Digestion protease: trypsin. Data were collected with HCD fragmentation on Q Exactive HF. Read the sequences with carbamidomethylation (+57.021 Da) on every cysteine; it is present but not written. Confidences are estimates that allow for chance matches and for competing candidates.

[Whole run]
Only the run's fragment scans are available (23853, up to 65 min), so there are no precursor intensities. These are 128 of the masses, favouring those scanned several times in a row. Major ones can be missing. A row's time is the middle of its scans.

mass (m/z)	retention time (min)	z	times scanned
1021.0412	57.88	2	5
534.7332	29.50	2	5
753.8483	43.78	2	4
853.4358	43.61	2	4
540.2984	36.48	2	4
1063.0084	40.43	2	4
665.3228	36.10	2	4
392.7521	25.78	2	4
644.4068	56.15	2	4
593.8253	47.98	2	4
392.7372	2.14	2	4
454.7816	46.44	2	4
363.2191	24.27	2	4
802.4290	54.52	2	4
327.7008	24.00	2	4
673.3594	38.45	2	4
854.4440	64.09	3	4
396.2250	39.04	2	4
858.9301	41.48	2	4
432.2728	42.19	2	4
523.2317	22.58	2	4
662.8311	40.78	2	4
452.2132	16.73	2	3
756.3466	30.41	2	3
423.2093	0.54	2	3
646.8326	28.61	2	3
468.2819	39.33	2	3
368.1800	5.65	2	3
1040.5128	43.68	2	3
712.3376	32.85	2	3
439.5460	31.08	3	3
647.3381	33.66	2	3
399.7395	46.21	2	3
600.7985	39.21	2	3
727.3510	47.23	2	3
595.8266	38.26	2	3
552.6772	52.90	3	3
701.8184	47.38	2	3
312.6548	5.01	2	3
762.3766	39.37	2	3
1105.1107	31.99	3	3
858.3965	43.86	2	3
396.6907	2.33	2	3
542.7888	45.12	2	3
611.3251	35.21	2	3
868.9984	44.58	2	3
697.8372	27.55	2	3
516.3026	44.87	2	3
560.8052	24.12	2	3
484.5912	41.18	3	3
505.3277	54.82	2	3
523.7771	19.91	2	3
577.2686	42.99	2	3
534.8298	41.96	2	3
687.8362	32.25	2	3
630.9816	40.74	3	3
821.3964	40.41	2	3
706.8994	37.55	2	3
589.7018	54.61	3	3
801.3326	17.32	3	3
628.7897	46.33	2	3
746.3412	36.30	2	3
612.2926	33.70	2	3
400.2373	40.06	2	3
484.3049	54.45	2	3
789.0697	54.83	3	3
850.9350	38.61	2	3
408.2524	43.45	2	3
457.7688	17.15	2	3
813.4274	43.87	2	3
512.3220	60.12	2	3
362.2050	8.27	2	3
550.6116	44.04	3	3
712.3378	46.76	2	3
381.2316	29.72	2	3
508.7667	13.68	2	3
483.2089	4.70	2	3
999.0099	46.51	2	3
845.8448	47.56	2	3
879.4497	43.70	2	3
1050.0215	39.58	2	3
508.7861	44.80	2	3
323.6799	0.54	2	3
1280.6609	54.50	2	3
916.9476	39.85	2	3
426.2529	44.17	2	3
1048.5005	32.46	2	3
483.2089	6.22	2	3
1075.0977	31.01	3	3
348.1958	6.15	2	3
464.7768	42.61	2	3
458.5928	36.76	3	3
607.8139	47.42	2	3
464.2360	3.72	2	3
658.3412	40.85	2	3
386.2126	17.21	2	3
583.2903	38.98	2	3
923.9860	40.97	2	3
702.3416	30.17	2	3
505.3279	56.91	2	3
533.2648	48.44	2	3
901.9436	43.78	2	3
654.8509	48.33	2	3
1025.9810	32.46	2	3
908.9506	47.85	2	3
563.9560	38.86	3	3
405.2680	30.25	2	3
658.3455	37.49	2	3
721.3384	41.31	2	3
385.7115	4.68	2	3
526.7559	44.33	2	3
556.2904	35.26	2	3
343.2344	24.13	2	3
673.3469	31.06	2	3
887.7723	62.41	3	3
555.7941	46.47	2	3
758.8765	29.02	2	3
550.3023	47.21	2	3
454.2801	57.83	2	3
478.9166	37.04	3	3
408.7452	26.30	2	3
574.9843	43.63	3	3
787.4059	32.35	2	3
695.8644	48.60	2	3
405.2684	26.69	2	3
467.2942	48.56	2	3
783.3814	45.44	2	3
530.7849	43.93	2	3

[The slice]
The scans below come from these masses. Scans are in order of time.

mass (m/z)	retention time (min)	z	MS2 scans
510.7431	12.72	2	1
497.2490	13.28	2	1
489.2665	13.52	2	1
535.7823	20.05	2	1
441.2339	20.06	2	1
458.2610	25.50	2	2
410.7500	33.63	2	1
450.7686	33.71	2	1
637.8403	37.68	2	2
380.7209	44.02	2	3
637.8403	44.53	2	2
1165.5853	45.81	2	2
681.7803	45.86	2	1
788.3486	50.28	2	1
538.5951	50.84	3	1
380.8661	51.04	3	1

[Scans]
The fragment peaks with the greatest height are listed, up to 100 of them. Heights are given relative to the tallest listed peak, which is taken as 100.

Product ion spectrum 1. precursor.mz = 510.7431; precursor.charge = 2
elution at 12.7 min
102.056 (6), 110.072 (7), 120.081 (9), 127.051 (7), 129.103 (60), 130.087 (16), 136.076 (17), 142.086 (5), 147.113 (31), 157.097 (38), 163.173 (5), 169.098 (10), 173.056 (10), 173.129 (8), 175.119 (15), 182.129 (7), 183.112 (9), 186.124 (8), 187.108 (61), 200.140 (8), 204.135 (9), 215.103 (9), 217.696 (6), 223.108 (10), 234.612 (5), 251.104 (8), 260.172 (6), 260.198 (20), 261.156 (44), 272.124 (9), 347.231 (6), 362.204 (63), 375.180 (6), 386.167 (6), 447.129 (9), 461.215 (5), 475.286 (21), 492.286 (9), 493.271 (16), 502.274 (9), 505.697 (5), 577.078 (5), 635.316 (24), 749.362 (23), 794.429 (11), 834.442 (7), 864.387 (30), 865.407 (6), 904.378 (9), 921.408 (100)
Peak assignments:
147.113 → y1+
204.135 → y2+
261.156 → y3+
362.204 → y4+
475.286 → y5+
635.316 → y6+
749.362 → y7+
375.180 → y7++
864.387 → y8+
921.408 → y9+
461.215 → y9++
157.097 → b2+
272.124 → b3+
386.167 → b4+
130.087 → y1-NH3+
186.124 → y2-H2O+
187.108 → y2-NH3+
904.378 → y9-NH3+
129.103 → a2+
173.056 → internal GD
447.129 → internal GDNC
Sequence: VGDNCITGGK (almost certain, 99%)

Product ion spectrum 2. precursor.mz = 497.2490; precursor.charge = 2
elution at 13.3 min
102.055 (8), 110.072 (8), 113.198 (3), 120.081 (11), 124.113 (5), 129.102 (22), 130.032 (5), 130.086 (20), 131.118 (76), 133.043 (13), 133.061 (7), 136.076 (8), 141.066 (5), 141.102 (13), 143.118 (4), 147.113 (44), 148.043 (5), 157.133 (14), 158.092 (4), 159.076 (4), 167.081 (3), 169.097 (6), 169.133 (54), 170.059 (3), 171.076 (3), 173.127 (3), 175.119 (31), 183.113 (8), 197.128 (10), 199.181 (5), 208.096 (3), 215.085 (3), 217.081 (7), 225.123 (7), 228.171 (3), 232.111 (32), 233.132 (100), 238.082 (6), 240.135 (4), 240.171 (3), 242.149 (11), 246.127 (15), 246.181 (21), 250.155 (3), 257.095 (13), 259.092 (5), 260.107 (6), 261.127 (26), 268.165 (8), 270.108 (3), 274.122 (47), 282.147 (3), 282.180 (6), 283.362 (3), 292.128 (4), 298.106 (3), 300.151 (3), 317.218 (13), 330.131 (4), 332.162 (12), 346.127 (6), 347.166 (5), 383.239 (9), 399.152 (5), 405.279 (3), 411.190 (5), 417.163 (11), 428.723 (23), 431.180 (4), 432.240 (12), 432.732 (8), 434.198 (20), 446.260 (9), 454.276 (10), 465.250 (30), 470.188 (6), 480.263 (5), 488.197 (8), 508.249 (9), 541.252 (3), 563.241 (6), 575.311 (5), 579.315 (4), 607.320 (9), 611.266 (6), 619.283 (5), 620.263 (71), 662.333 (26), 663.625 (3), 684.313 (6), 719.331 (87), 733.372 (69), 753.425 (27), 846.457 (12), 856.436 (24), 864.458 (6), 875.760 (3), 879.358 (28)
Peak assignments:
147.113 → y1+
246.181 → y2+
317.218 → y3+
446.260 → y4+
662.333 → y6+
733.372 → y7+
846.457 → y8+
261.127 → b2+
332.162 → b3+
129.102 → y1-H2O+
130.086 → y1-NH3+
228.171 → y2-H2O+
197.128 → b2-CH4SO+
268.165 → b3-CH4SO+
233.132 → a2+
465.250 → p-CH4SO++
330.131 → internal EEA
346.127 → internal SEE
417.163 → internal ASEE
102.055 → imm E
Sequence: M[Oxidation]LASEEAVK (almost certain, 99%)

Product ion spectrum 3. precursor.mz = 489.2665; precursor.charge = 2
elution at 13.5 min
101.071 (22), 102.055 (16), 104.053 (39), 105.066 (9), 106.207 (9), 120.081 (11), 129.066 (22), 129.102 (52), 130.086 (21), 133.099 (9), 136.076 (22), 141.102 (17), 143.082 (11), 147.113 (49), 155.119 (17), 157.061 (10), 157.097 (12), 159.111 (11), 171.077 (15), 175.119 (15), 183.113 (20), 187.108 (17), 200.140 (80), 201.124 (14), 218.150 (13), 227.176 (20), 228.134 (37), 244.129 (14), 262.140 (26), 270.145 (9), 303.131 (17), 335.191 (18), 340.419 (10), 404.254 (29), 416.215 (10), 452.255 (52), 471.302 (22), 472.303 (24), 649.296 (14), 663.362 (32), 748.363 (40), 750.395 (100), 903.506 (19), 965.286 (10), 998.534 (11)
Peak assignments:
147.113 → y1+
335.191 → y3+
663.362 → y6+
750.395 → y7+
129.066 → b2+
228.134 → b3+
416.215 → b5+
129.102 → y1-H2O+
130.086 → y1-NH3+
101.071 → a2+
200.140 → a3+
244.129 → internal GVS
303.131 → internal STN
Sequence: AGVSTNISTK (highly likely, 90%)

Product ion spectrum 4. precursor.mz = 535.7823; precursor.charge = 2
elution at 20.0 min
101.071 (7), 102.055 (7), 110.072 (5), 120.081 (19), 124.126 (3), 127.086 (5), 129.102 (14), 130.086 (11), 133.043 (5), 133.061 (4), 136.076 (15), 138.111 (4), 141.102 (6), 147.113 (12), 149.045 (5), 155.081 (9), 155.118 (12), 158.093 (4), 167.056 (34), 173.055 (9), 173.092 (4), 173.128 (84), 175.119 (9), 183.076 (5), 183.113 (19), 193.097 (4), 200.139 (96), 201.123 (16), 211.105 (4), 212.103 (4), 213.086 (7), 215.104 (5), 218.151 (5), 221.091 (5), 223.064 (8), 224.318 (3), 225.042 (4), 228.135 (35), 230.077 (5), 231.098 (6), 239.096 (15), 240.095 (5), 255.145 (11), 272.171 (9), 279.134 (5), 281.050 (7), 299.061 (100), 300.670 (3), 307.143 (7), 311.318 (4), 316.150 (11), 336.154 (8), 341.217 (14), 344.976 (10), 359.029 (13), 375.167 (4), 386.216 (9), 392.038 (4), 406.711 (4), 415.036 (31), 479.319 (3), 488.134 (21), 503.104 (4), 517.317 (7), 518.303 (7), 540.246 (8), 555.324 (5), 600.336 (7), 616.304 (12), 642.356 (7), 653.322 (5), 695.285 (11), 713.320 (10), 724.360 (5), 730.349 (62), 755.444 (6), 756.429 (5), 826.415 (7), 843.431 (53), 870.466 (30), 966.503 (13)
Peak assignments:
175.119 → y1+
272.171 → y2+
386.216 → y3+
616.304 → y5+
730.349 → y6+
843.431 → y7+
228.135 → b2+
341.217 → b3+
158.093 → y1-NH3+
255.145 → y2-NH3+
713.320 → y6-NH3+
826.415 → y7-NH3+
211.105 → b2-NH3+
200.139 → a2+
102.055 → imm E
Sequence: NLINTENPR (almost certain, 99%)

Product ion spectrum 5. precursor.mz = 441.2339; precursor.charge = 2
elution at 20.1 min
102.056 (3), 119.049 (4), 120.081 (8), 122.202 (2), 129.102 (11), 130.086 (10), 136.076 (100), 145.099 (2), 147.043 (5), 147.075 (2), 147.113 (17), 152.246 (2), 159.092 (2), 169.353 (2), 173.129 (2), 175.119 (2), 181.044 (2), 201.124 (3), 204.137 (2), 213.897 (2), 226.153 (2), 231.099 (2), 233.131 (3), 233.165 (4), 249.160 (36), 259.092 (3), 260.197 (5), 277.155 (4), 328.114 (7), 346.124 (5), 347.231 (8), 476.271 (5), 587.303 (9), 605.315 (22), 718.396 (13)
Peak assignments:
147.113 → y1+
260.197 → y2+
347.231 → y3+
476.271 → y4+
605.315 → y5+
718.396 → y6+
277.155 → b2+
129.102 → y1-H2O+
130.086 → y1-NH3+
587.303 → y5-H2O+
249.160 → a2+
173.129 → internal SL-CO
201.124 → internal SL
231.099 → internal EE-CO
259.092 → internal EE
328.114 → internal EES-H2O
346.124 → internal EES
102.056 → imm E
136.076 → imm Y
Sequence: YIEESLK (almost certain, 98%)

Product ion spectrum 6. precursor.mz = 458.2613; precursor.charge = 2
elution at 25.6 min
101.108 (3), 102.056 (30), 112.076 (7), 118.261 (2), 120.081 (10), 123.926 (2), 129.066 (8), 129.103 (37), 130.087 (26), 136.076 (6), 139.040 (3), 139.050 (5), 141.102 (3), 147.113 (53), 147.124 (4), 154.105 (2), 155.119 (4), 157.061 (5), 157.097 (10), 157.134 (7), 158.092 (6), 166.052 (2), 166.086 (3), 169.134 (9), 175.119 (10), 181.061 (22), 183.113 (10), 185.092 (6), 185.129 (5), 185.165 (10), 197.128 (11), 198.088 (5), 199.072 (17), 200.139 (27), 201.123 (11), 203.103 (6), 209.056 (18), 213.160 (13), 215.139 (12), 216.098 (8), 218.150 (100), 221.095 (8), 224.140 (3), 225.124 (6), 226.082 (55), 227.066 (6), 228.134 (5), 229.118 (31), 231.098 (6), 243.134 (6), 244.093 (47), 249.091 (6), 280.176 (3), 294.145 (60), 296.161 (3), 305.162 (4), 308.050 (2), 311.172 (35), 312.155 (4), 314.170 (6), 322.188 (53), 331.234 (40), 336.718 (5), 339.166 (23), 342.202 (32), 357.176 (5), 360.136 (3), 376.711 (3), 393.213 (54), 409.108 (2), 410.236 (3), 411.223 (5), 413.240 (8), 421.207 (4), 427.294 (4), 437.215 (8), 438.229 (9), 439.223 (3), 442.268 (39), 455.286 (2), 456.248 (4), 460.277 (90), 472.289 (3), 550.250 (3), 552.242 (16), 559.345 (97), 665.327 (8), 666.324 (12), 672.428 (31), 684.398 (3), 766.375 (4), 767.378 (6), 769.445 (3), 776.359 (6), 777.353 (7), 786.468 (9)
Peak assignments:
147.113 → y1+
218.150 → y2+
331.234 → y3+
460.277 → y4+
559.345 → y5+
280.176 → y5++
672.428 → y6+
336.718 → y6++
786.468 → y7+
244.093 → b2+
357.176 → b3+
456.248 → b4+
129.103 → y1-H2O+
130.087 → y1-NH3+
200.139 → y2-H2O+
201.123 → y2-NH3+
442.268 → y4-H2O+
769.445 → y7-NH3+
226.082 → b2-H2O+
227.066 → b2-NH3+
339.166 → b3-H2O+
439.223 → b4-NH3+
102.056 → a1+
216.098 → a2+
157.134 → internal IA-CO
185.129 → internal IA
185.165 → internal IV-CO
213.160 → internal IV
215.139 → internal EI-CO
225.124 → internal EI-H2O
228.134 → internal NI
229.118 → internal VE
243.134 → internal EI
296.161 → internal EIA-H2O
314.170 → internal EIA
342.202 → internal IVE
413.240 → internal VEIA
455.286 → internal IVEI
101.108 → imm K
Sequence: ENIVEIAK (almost certain, 99%)

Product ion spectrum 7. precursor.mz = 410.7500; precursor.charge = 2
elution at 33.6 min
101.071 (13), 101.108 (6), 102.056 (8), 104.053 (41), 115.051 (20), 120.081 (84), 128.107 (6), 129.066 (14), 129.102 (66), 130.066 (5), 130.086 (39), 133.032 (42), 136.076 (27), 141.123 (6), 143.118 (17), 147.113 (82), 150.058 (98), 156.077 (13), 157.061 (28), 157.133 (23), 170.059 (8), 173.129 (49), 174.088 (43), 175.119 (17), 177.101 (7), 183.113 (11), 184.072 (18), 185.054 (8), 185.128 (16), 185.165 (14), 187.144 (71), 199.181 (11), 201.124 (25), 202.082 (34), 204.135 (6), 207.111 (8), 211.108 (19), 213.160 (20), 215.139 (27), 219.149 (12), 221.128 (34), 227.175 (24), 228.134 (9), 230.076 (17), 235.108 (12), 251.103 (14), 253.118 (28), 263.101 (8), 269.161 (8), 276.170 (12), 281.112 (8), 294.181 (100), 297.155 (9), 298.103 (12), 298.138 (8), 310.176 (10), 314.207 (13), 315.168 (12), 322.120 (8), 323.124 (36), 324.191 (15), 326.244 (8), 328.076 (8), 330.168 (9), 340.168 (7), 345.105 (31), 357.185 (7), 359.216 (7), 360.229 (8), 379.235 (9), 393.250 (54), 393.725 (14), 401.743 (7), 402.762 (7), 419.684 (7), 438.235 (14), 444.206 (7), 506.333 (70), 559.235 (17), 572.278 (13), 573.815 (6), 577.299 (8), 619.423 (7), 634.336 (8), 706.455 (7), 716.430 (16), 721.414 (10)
Peak assignments:
147.113 → y1+
294.181 → y2+
393.250 → y3+
506.333 → y4+
619.423 → y5+
706.455 → y6+
202.082 → b2+
315.168 → b3+
129.102 → y1-H2O+
130.086 → y1-NH3+
276.170 → y2-H2O+
184.072 → b2-H2O+
185.054 → b2-NH3+
297.155 → b3-H2O+
298.138 → b3-NH3+
174.088 → a2+
401.743 → p-H2O++
314.207 → internal SII
326.244 → internal IIV
360.229 → internal IVF
101.108 → imm K
120.081 → imm F
Sequence: NSIIVFK (almost certain, 99%)

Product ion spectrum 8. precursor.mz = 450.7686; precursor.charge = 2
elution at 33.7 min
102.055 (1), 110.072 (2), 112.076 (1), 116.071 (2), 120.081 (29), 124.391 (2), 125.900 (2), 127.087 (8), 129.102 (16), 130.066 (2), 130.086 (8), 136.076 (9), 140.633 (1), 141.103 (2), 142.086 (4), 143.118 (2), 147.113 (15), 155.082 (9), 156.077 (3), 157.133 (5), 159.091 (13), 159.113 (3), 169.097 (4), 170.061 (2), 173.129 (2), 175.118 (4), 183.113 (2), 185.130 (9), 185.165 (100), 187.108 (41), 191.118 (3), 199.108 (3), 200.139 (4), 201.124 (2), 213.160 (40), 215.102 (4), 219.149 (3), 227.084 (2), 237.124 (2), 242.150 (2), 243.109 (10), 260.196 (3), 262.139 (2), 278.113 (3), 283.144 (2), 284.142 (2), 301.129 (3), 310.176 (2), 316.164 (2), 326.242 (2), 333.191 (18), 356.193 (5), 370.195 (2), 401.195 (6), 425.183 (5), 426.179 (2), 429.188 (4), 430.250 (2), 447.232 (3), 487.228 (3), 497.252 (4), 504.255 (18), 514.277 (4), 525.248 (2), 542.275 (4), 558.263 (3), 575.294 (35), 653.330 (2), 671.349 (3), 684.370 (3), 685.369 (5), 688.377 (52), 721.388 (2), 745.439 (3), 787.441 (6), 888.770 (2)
Peak assignments:
147.113 → y1+
333.191 → y2+
447.232 → y3+
504.255 → y4+
575.294 → y5+
688.377 → y6+
787.441 → y7+
213.160 → b2+
326.242 → b3+
129.102 → y1-H2O+
130.086 → y1-NH3+
316.164 → y2-NH3+
487.228 → y4-NH3+
558.263 → y5-NH3+
671.349 → y6-NH3+
185.165 → a2+
157.133 → internal IA-CO
185.130 → internal IA
242.150 → internal IAG
243.109 → internal AGN
301.129 → internal NW
356.193 → internal IAGN
429.188 → internal AGNW
159.091 → imm W
Sequence: LVIAGNWK (almost certain, 99%)

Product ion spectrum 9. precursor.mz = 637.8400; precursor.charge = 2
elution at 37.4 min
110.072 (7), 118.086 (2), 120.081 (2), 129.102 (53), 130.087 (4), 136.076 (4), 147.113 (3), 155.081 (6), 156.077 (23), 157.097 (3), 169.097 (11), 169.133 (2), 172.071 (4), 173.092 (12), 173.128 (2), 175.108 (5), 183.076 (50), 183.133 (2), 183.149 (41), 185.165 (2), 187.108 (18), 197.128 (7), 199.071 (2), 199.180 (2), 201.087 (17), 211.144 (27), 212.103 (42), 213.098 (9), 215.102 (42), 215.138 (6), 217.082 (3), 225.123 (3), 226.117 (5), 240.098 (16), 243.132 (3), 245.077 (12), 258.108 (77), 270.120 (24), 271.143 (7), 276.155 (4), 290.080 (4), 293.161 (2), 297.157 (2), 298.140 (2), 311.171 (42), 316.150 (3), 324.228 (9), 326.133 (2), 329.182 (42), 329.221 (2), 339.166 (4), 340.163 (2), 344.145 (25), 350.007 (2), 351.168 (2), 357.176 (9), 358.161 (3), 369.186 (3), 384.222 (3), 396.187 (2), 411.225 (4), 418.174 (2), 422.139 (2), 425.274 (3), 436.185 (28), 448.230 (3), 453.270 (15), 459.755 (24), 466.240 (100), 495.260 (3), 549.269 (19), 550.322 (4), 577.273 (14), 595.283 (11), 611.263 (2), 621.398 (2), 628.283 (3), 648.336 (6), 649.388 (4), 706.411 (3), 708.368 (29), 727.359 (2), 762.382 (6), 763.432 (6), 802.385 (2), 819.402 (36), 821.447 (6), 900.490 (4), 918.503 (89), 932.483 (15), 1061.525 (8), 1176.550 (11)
Peak assignments:
156.077 → y1+
213.098 → y2+
270.120 → y3+
369.186 → y4+
466.240 → y5+
595.283 → y6+
708.368 → y7+
821.447 → y8+
411.225 → y8++
918.503 → y9+
459.755 → y9++
201.087 → b2+
258.108 → b3+
357.176 → b4+
577.273 → y6-H2O+
900.490 → y9-H2O+
183.076 → b2-H2O+
240.098 → b3-H2O+
339.166 → b4-H2O+
173.092 → a2+
329.182 → a4+
129.102 → internal GV-CO
157.097 → internal GV
169.133 → internal VP-CO
183.149 → internal PI-CO
197.128 → internal VP
211.144 → internal PI
215.138 → internal LE-CO
225.123 → internal LE-H2O
243.132 → internal LE
311.171 → internal PVGG
324.228 → internal PIL
453.270 → internal PILE
550.322 → internal PILEP
649.388 → internal PILEPV
110.072 → imm H
Sequence: EAGVPILEPVGGH (almost certain, 99%)

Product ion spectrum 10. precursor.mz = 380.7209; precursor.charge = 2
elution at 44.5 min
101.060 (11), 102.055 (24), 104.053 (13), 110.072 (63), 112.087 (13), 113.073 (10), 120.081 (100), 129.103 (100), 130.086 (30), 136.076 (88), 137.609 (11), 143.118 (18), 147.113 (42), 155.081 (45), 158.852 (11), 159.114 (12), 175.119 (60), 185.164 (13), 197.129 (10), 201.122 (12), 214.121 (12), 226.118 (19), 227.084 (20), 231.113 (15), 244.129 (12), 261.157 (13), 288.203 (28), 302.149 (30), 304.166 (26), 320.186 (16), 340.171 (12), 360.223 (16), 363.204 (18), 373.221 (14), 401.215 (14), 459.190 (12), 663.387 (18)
Peak assignments:
147.113 → y1+
261.157 → y2+
360.223 → y3+
663.387 → y6+
155.081 → b2+
302.149 → b3+
401.215 → b4+
129.103 → y1-H2O+
130.086 → y1-NH3+
244.129 → y2-NH3+
373.221 → a4+
304.166 → internal GFV
120.081 → imm F
Sequence: PGFVVNK (almost certain, 99%)

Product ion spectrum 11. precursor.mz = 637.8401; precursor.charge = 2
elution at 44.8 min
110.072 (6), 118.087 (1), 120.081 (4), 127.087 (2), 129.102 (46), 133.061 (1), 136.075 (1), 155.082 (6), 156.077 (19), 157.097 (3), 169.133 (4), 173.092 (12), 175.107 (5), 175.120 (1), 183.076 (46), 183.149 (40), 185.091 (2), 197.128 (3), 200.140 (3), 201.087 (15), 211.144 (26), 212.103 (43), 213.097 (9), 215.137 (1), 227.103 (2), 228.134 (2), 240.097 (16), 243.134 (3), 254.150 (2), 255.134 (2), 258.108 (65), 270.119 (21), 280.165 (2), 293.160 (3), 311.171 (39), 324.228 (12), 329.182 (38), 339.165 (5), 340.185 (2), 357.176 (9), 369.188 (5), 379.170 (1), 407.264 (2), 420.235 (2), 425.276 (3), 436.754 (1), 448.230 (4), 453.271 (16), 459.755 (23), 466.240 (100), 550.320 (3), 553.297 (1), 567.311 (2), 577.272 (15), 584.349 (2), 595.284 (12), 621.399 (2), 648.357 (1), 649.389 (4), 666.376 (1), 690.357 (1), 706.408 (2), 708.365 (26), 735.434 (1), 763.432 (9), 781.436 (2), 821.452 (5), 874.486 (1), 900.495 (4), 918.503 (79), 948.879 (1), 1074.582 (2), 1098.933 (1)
Same precursor as scan 9, but 7 min later. The peaks in common include scan 9's y3+, y4+, y5+, y6+, y7+, y8+, y9+ and y9++.
Peak assignments:
156.077 → y1+
213.097 → y2+
270.119 → y3+
369.188 → y4+
466.240 → y5+
595.284 → y6+
708.365 → y7+
821.452 → y8+
918.503 → y9+
459.755 → y9++
201.087 → b2+
258.108 → b3+
357.176 → b4+
567.311 → b6+
577.272 → y6-H2O+
690.357 → y7-H2O+
900.495 → y9-H2O+
183.076 → b2-H2O+
240.097 → b3-H2O+
339.165 → b4-H2O+
173.092 → a2+
329.182 → a4+
129.102 → internal GV-CO
157.097 → internal GV
169.133 → internal VP-CO
183.149 → internal PI-CO
197.128 → internal VP
211.144 → internal PI
215.137 → internal LE-CO
227.103 → internal EP
228.134 → internal AGV
243.134 → internal LE
254.150 → internal GVP
311.171 → internal PVGG
324.228 → internal PIL
340.185 → internal LEP
453.271 → internal PILE
550.320 → internal PILEP
649.389 → internal PILEPV
110.072 → imm H
Sequence: EAGVPILEPVGGH (almost certain, 99%)

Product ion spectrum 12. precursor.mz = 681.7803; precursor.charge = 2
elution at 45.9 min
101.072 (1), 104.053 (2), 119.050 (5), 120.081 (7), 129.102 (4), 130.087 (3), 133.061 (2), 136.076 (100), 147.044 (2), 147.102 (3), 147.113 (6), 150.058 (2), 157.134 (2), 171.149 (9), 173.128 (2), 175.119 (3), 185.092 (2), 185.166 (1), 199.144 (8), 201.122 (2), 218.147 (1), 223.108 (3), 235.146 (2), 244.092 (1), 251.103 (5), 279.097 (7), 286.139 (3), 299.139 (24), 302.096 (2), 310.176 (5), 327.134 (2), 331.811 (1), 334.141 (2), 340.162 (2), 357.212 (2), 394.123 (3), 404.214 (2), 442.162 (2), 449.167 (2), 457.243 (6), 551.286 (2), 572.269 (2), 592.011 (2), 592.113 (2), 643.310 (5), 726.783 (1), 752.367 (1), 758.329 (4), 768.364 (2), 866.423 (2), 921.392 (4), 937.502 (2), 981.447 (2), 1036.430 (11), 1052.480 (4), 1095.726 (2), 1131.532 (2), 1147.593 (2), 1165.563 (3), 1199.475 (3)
Peak assignments:
147.113 → y1+
310.176 → y2+
457.243 → y3+
572.269 → y4+
643.310 → y5+
758.329 → y6+
921.392 → y7+
1036.430 → y8+
1199.475 → y9+
327.134 → b2+
442.162 → b3+
129.102 → y1-H2O+
130.087 → y1-NH3+
299.139 → a2+
251.103 → internal YD-CO
279.097 → internal YD
302.096 → internal DAD
334.141 → internal ADF
394.123 → internal DYD
449.167 → internal DADF
120.081 → imm F
136.076 → imm Y
Sequence: YYDYDADFYK (almost certain, 99%)

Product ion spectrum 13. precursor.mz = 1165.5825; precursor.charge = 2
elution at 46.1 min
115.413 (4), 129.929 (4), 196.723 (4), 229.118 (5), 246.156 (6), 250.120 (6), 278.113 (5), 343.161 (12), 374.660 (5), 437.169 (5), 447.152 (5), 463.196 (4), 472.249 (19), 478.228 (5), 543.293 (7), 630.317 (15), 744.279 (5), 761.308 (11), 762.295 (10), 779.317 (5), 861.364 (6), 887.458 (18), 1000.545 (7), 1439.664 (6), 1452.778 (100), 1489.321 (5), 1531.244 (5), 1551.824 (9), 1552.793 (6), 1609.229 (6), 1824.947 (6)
Peak assignments:
246.156 → y2+
472.249 → y4+
543.293 → y5+
630.317 → y6+
887.458 → y9+
1000.545 → y10+
1452.778 → y14+
1551.824 → y15+
1824.947 → y18+
229.118 → b2+
343.161 → b3+
779.317 → b7+
761.308 → b7-H2O+
762.295 → b7-NH3+
861.364 → b8-NH3+
250.120 → internal NY-CO
278.113 → internal NY
437.169 → internal YGSE
Sequence: VENYGSEVPLNQIGTVSAPEAR (almost certain, 99%)

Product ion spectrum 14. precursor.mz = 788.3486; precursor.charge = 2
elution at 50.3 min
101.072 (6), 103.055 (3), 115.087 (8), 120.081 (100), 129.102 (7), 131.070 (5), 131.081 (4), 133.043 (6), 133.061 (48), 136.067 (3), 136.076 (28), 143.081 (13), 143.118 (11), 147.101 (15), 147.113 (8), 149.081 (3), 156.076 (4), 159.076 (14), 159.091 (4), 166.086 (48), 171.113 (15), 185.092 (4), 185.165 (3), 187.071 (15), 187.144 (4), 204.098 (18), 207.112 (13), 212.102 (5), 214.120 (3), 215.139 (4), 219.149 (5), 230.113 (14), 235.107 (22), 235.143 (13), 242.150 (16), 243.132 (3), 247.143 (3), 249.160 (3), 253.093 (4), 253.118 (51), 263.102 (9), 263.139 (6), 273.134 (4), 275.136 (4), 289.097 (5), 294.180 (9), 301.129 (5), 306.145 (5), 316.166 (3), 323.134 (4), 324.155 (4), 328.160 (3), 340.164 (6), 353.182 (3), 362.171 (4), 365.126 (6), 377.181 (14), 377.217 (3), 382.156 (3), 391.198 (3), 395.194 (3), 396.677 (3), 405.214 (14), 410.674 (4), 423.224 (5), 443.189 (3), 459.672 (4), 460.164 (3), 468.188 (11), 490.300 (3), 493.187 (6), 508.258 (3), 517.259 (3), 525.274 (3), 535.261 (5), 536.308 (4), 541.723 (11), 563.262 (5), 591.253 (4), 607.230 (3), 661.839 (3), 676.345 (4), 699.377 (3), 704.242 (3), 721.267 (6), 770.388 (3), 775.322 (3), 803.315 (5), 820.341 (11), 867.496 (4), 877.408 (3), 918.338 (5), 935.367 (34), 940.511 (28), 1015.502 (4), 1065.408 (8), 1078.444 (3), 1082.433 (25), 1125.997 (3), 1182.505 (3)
Peak assignments:
166.086 → y1+
253.118 → y2+
324.155 → y3+
395.194 → y4+
365.126 → b3+
493.187 → b4+
607.230 → b5+
721.267 → b6+
820.341 → b7+
935.367 → b8+
1082.433 → b9+
235.107 → y2-H2O+
306.145 → y3-H2O+
377.181 → y4-H2O+
704.242 → b6-NH3+
803.315 → b7-NH3+
918.338 → b8-NH3+
1065.408 → b9-NH3+
212.102 → internal AAS-H2O
230.113 → internal AAS
242.150 → internal VAA
328.160 → internal NNV
362.171 → internal VDF
443.189 → internal NNVD
460.164 → internal GCQN
101.072 → imm Q
120.081 → imm F
133.043 → imm C(cam)
Sequence: FGCQNNVDFVAASF (almost certain, 99%)

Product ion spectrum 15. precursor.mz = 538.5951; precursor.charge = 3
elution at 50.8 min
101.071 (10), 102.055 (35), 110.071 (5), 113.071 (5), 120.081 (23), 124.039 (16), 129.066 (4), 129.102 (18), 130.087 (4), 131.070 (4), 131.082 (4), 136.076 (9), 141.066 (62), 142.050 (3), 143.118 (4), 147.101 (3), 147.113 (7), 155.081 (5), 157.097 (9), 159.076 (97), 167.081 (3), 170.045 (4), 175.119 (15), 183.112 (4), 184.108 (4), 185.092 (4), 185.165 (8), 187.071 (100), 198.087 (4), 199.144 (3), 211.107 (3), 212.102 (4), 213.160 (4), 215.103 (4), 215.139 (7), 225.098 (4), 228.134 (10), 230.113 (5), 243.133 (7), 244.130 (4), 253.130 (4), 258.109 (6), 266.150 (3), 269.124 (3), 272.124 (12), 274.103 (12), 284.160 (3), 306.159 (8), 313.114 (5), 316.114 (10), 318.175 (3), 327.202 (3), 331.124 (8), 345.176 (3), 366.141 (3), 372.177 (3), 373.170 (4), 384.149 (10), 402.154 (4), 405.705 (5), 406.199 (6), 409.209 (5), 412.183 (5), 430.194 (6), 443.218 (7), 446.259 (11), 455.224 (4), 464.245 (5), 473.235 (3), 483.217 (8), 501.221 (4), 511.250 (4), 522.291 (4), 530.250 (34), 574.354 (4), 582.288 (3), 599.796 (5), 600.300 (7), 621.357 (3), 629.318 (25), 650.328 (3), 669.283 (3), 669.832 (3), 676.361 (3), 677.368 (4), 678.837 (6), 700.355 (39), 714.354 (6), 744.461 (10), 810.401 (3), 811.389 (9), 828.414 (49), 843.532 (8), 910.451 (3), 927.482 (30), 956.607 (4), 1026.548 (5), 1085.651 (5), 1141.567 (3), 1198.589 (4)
Peak assignments:
175.119 → y1+
306.159 → y2+
443.218 → y3+
530.250 → y4+
629.318 → y5+
700.355 → y6+
828.414 → y7+
927.482 → y8+
464.245 → y8++
1026.548 → y9+
1141.567 → y10+
1198.589 → y11+
650.328 → y12++
678.837 → y13++
714.354 → y14++
187.071 → b2+
258.109 → b3+
810.401 → y7-H2O+
811.389 → y7-NH3+
405.705 → y7-H2O++
406.199 → y7-NH3++
910.451 → y8-NH3+
669.832 → y13-H2O++
669.283 → b8-H2O+
159.076 → a2+
230.113 → a3+
129.066 → internal AG
199.144 → internal VV
215.103 → internal DV
225.098 → internal SH
228.134 → internal VQ
272.124 → internal GDV
274.103 → internal TGD
327.202 → internal VVQ
331.124 → internal GTGD
373.170 → internal TGDV
101.071 → imm Q
102.055 → imm E
110.071 → imm H
Sequence: GEAGTGDVVQAVSHMR (almost certain, 99%)
Apparently also in the isolation window: VGEEIEIVGIKPTTK, charge 3, m/z 538.31; its peaks: y1+ 147.113, b2+ 157.097, y4+ 446.259, y5+ 574.354, y7+ 744.461, y8+ 843.532, y9+ 956.607, y10+ 1085.651

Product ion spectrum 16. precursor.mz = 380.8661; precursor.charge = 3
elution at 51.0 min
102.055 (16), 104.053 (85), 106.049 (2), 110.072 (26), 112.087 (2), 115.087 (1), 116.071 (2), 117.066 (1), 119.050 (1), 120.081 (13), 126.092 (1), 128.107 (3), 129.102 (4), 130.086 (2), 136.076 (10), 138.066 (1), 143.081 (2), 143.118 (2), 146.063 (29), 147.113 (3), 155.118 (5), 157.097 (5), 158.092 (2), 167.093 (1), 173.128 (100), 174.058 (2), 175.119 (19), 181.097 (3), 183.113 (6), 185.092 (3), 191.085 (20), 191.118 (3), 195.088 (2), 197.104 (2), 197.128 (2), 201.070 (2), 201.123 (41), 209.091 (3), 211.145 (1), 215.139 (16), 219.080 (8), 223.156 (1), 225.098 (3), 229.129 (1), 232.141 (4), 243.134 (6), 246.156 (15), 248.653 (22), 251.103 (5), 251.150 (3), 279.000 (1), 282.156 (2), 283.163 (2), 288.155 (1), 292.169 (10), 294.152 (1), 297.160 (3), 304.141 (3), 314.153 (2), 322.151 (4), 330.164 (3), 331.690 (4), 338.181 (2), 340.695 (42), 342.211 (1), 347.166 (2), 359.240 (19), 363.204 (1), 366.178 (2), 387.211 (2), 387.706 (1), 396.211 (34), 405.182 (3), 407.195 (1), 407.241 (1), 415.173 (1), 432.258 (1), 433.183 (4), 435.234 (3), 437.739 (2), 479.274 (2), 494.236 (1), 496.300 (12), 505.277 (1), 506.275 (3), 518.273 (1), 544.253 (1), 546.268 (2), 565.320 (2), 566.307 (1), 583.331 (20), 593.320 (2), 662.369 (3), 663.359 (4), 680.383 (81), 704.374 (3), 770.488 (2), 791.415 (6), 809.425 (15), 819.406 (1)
Peak assignments:
175.119 → y1+
246.156 → y2+
359.240 → y3+
496.300 → y4+
248.653 → y4++
583.331 → y5+
292.169 → y5++
680.383 → y6+
340.695 → y6++
809.425 → y7+
505.277 → y9++
219.080 → b2+
158.092 → y1-NH3+
229.129 → y2-NH3+
342.211 → y3-NH3+
479.274 → y4-NH3+
565.320 → y5-H2O+
566.307 → y5-NH3+
283.163 → y5-H2O++
662.369 → y6-H2O+
663.359 → y6-NH3+
331.690 → y6-H2O++
791.415 → y7-H2O+
396.211 → y7-H2O++
201.070 → b2-H2O+
314.153 → b3-H2O+
191.085 → a2+
157.097 → internal PS-CO
173.128 → internal SL-CO
183.113 → internal SL-H2O
185.092 → internal PS
197.104 → internal SH-CO
201.123 → internal SL
215.139 → internal LE-CO
223.156 → internal HL-CO
225.098 → internal SH
243.134 → internal LE
251.150 → internal HL
304.141 → internal PSH-H2O
322.151 → internal PSH
330.164 → internal SLE
338.181 → internal SHL
435.234 → internal PSHL
506.275 → internal PSHLA
102.055 → imm E
104.053 → imm M
110.072 → imm H
112.087 → imm R-NH3
Sequence: MSLEPSHLAR (almost certain, 99%)

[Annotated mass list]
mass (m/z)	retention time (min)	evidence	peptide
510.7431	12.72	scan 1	VGDNCITGGK
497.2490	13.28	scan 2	M[Oxidation]LASEEAVK
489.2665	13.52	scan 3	AGVSTNISTK
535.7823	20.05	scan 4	NLINTENPR
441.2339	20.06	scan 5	YIEESLK
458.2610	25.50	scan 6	ENIVEIAK
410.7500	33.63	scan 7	NSIIVFK
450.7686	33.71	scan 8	LVIAGNWK
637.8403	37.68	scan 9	EAGVPILEPVGGH
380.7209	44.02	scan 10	PGFVVNK
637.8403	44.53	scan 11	EAGVPILEPVGGH
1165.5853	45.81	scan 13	VENYGSEVPLNQIGTVSAPEAR
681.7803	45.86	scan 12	YYDYDADFYK
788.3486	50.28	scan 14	FGCQNNVDFVAASF
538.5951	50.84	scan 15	GEAGTGDVVQAVSHMR
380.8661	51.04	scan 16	MSLEPSHLAR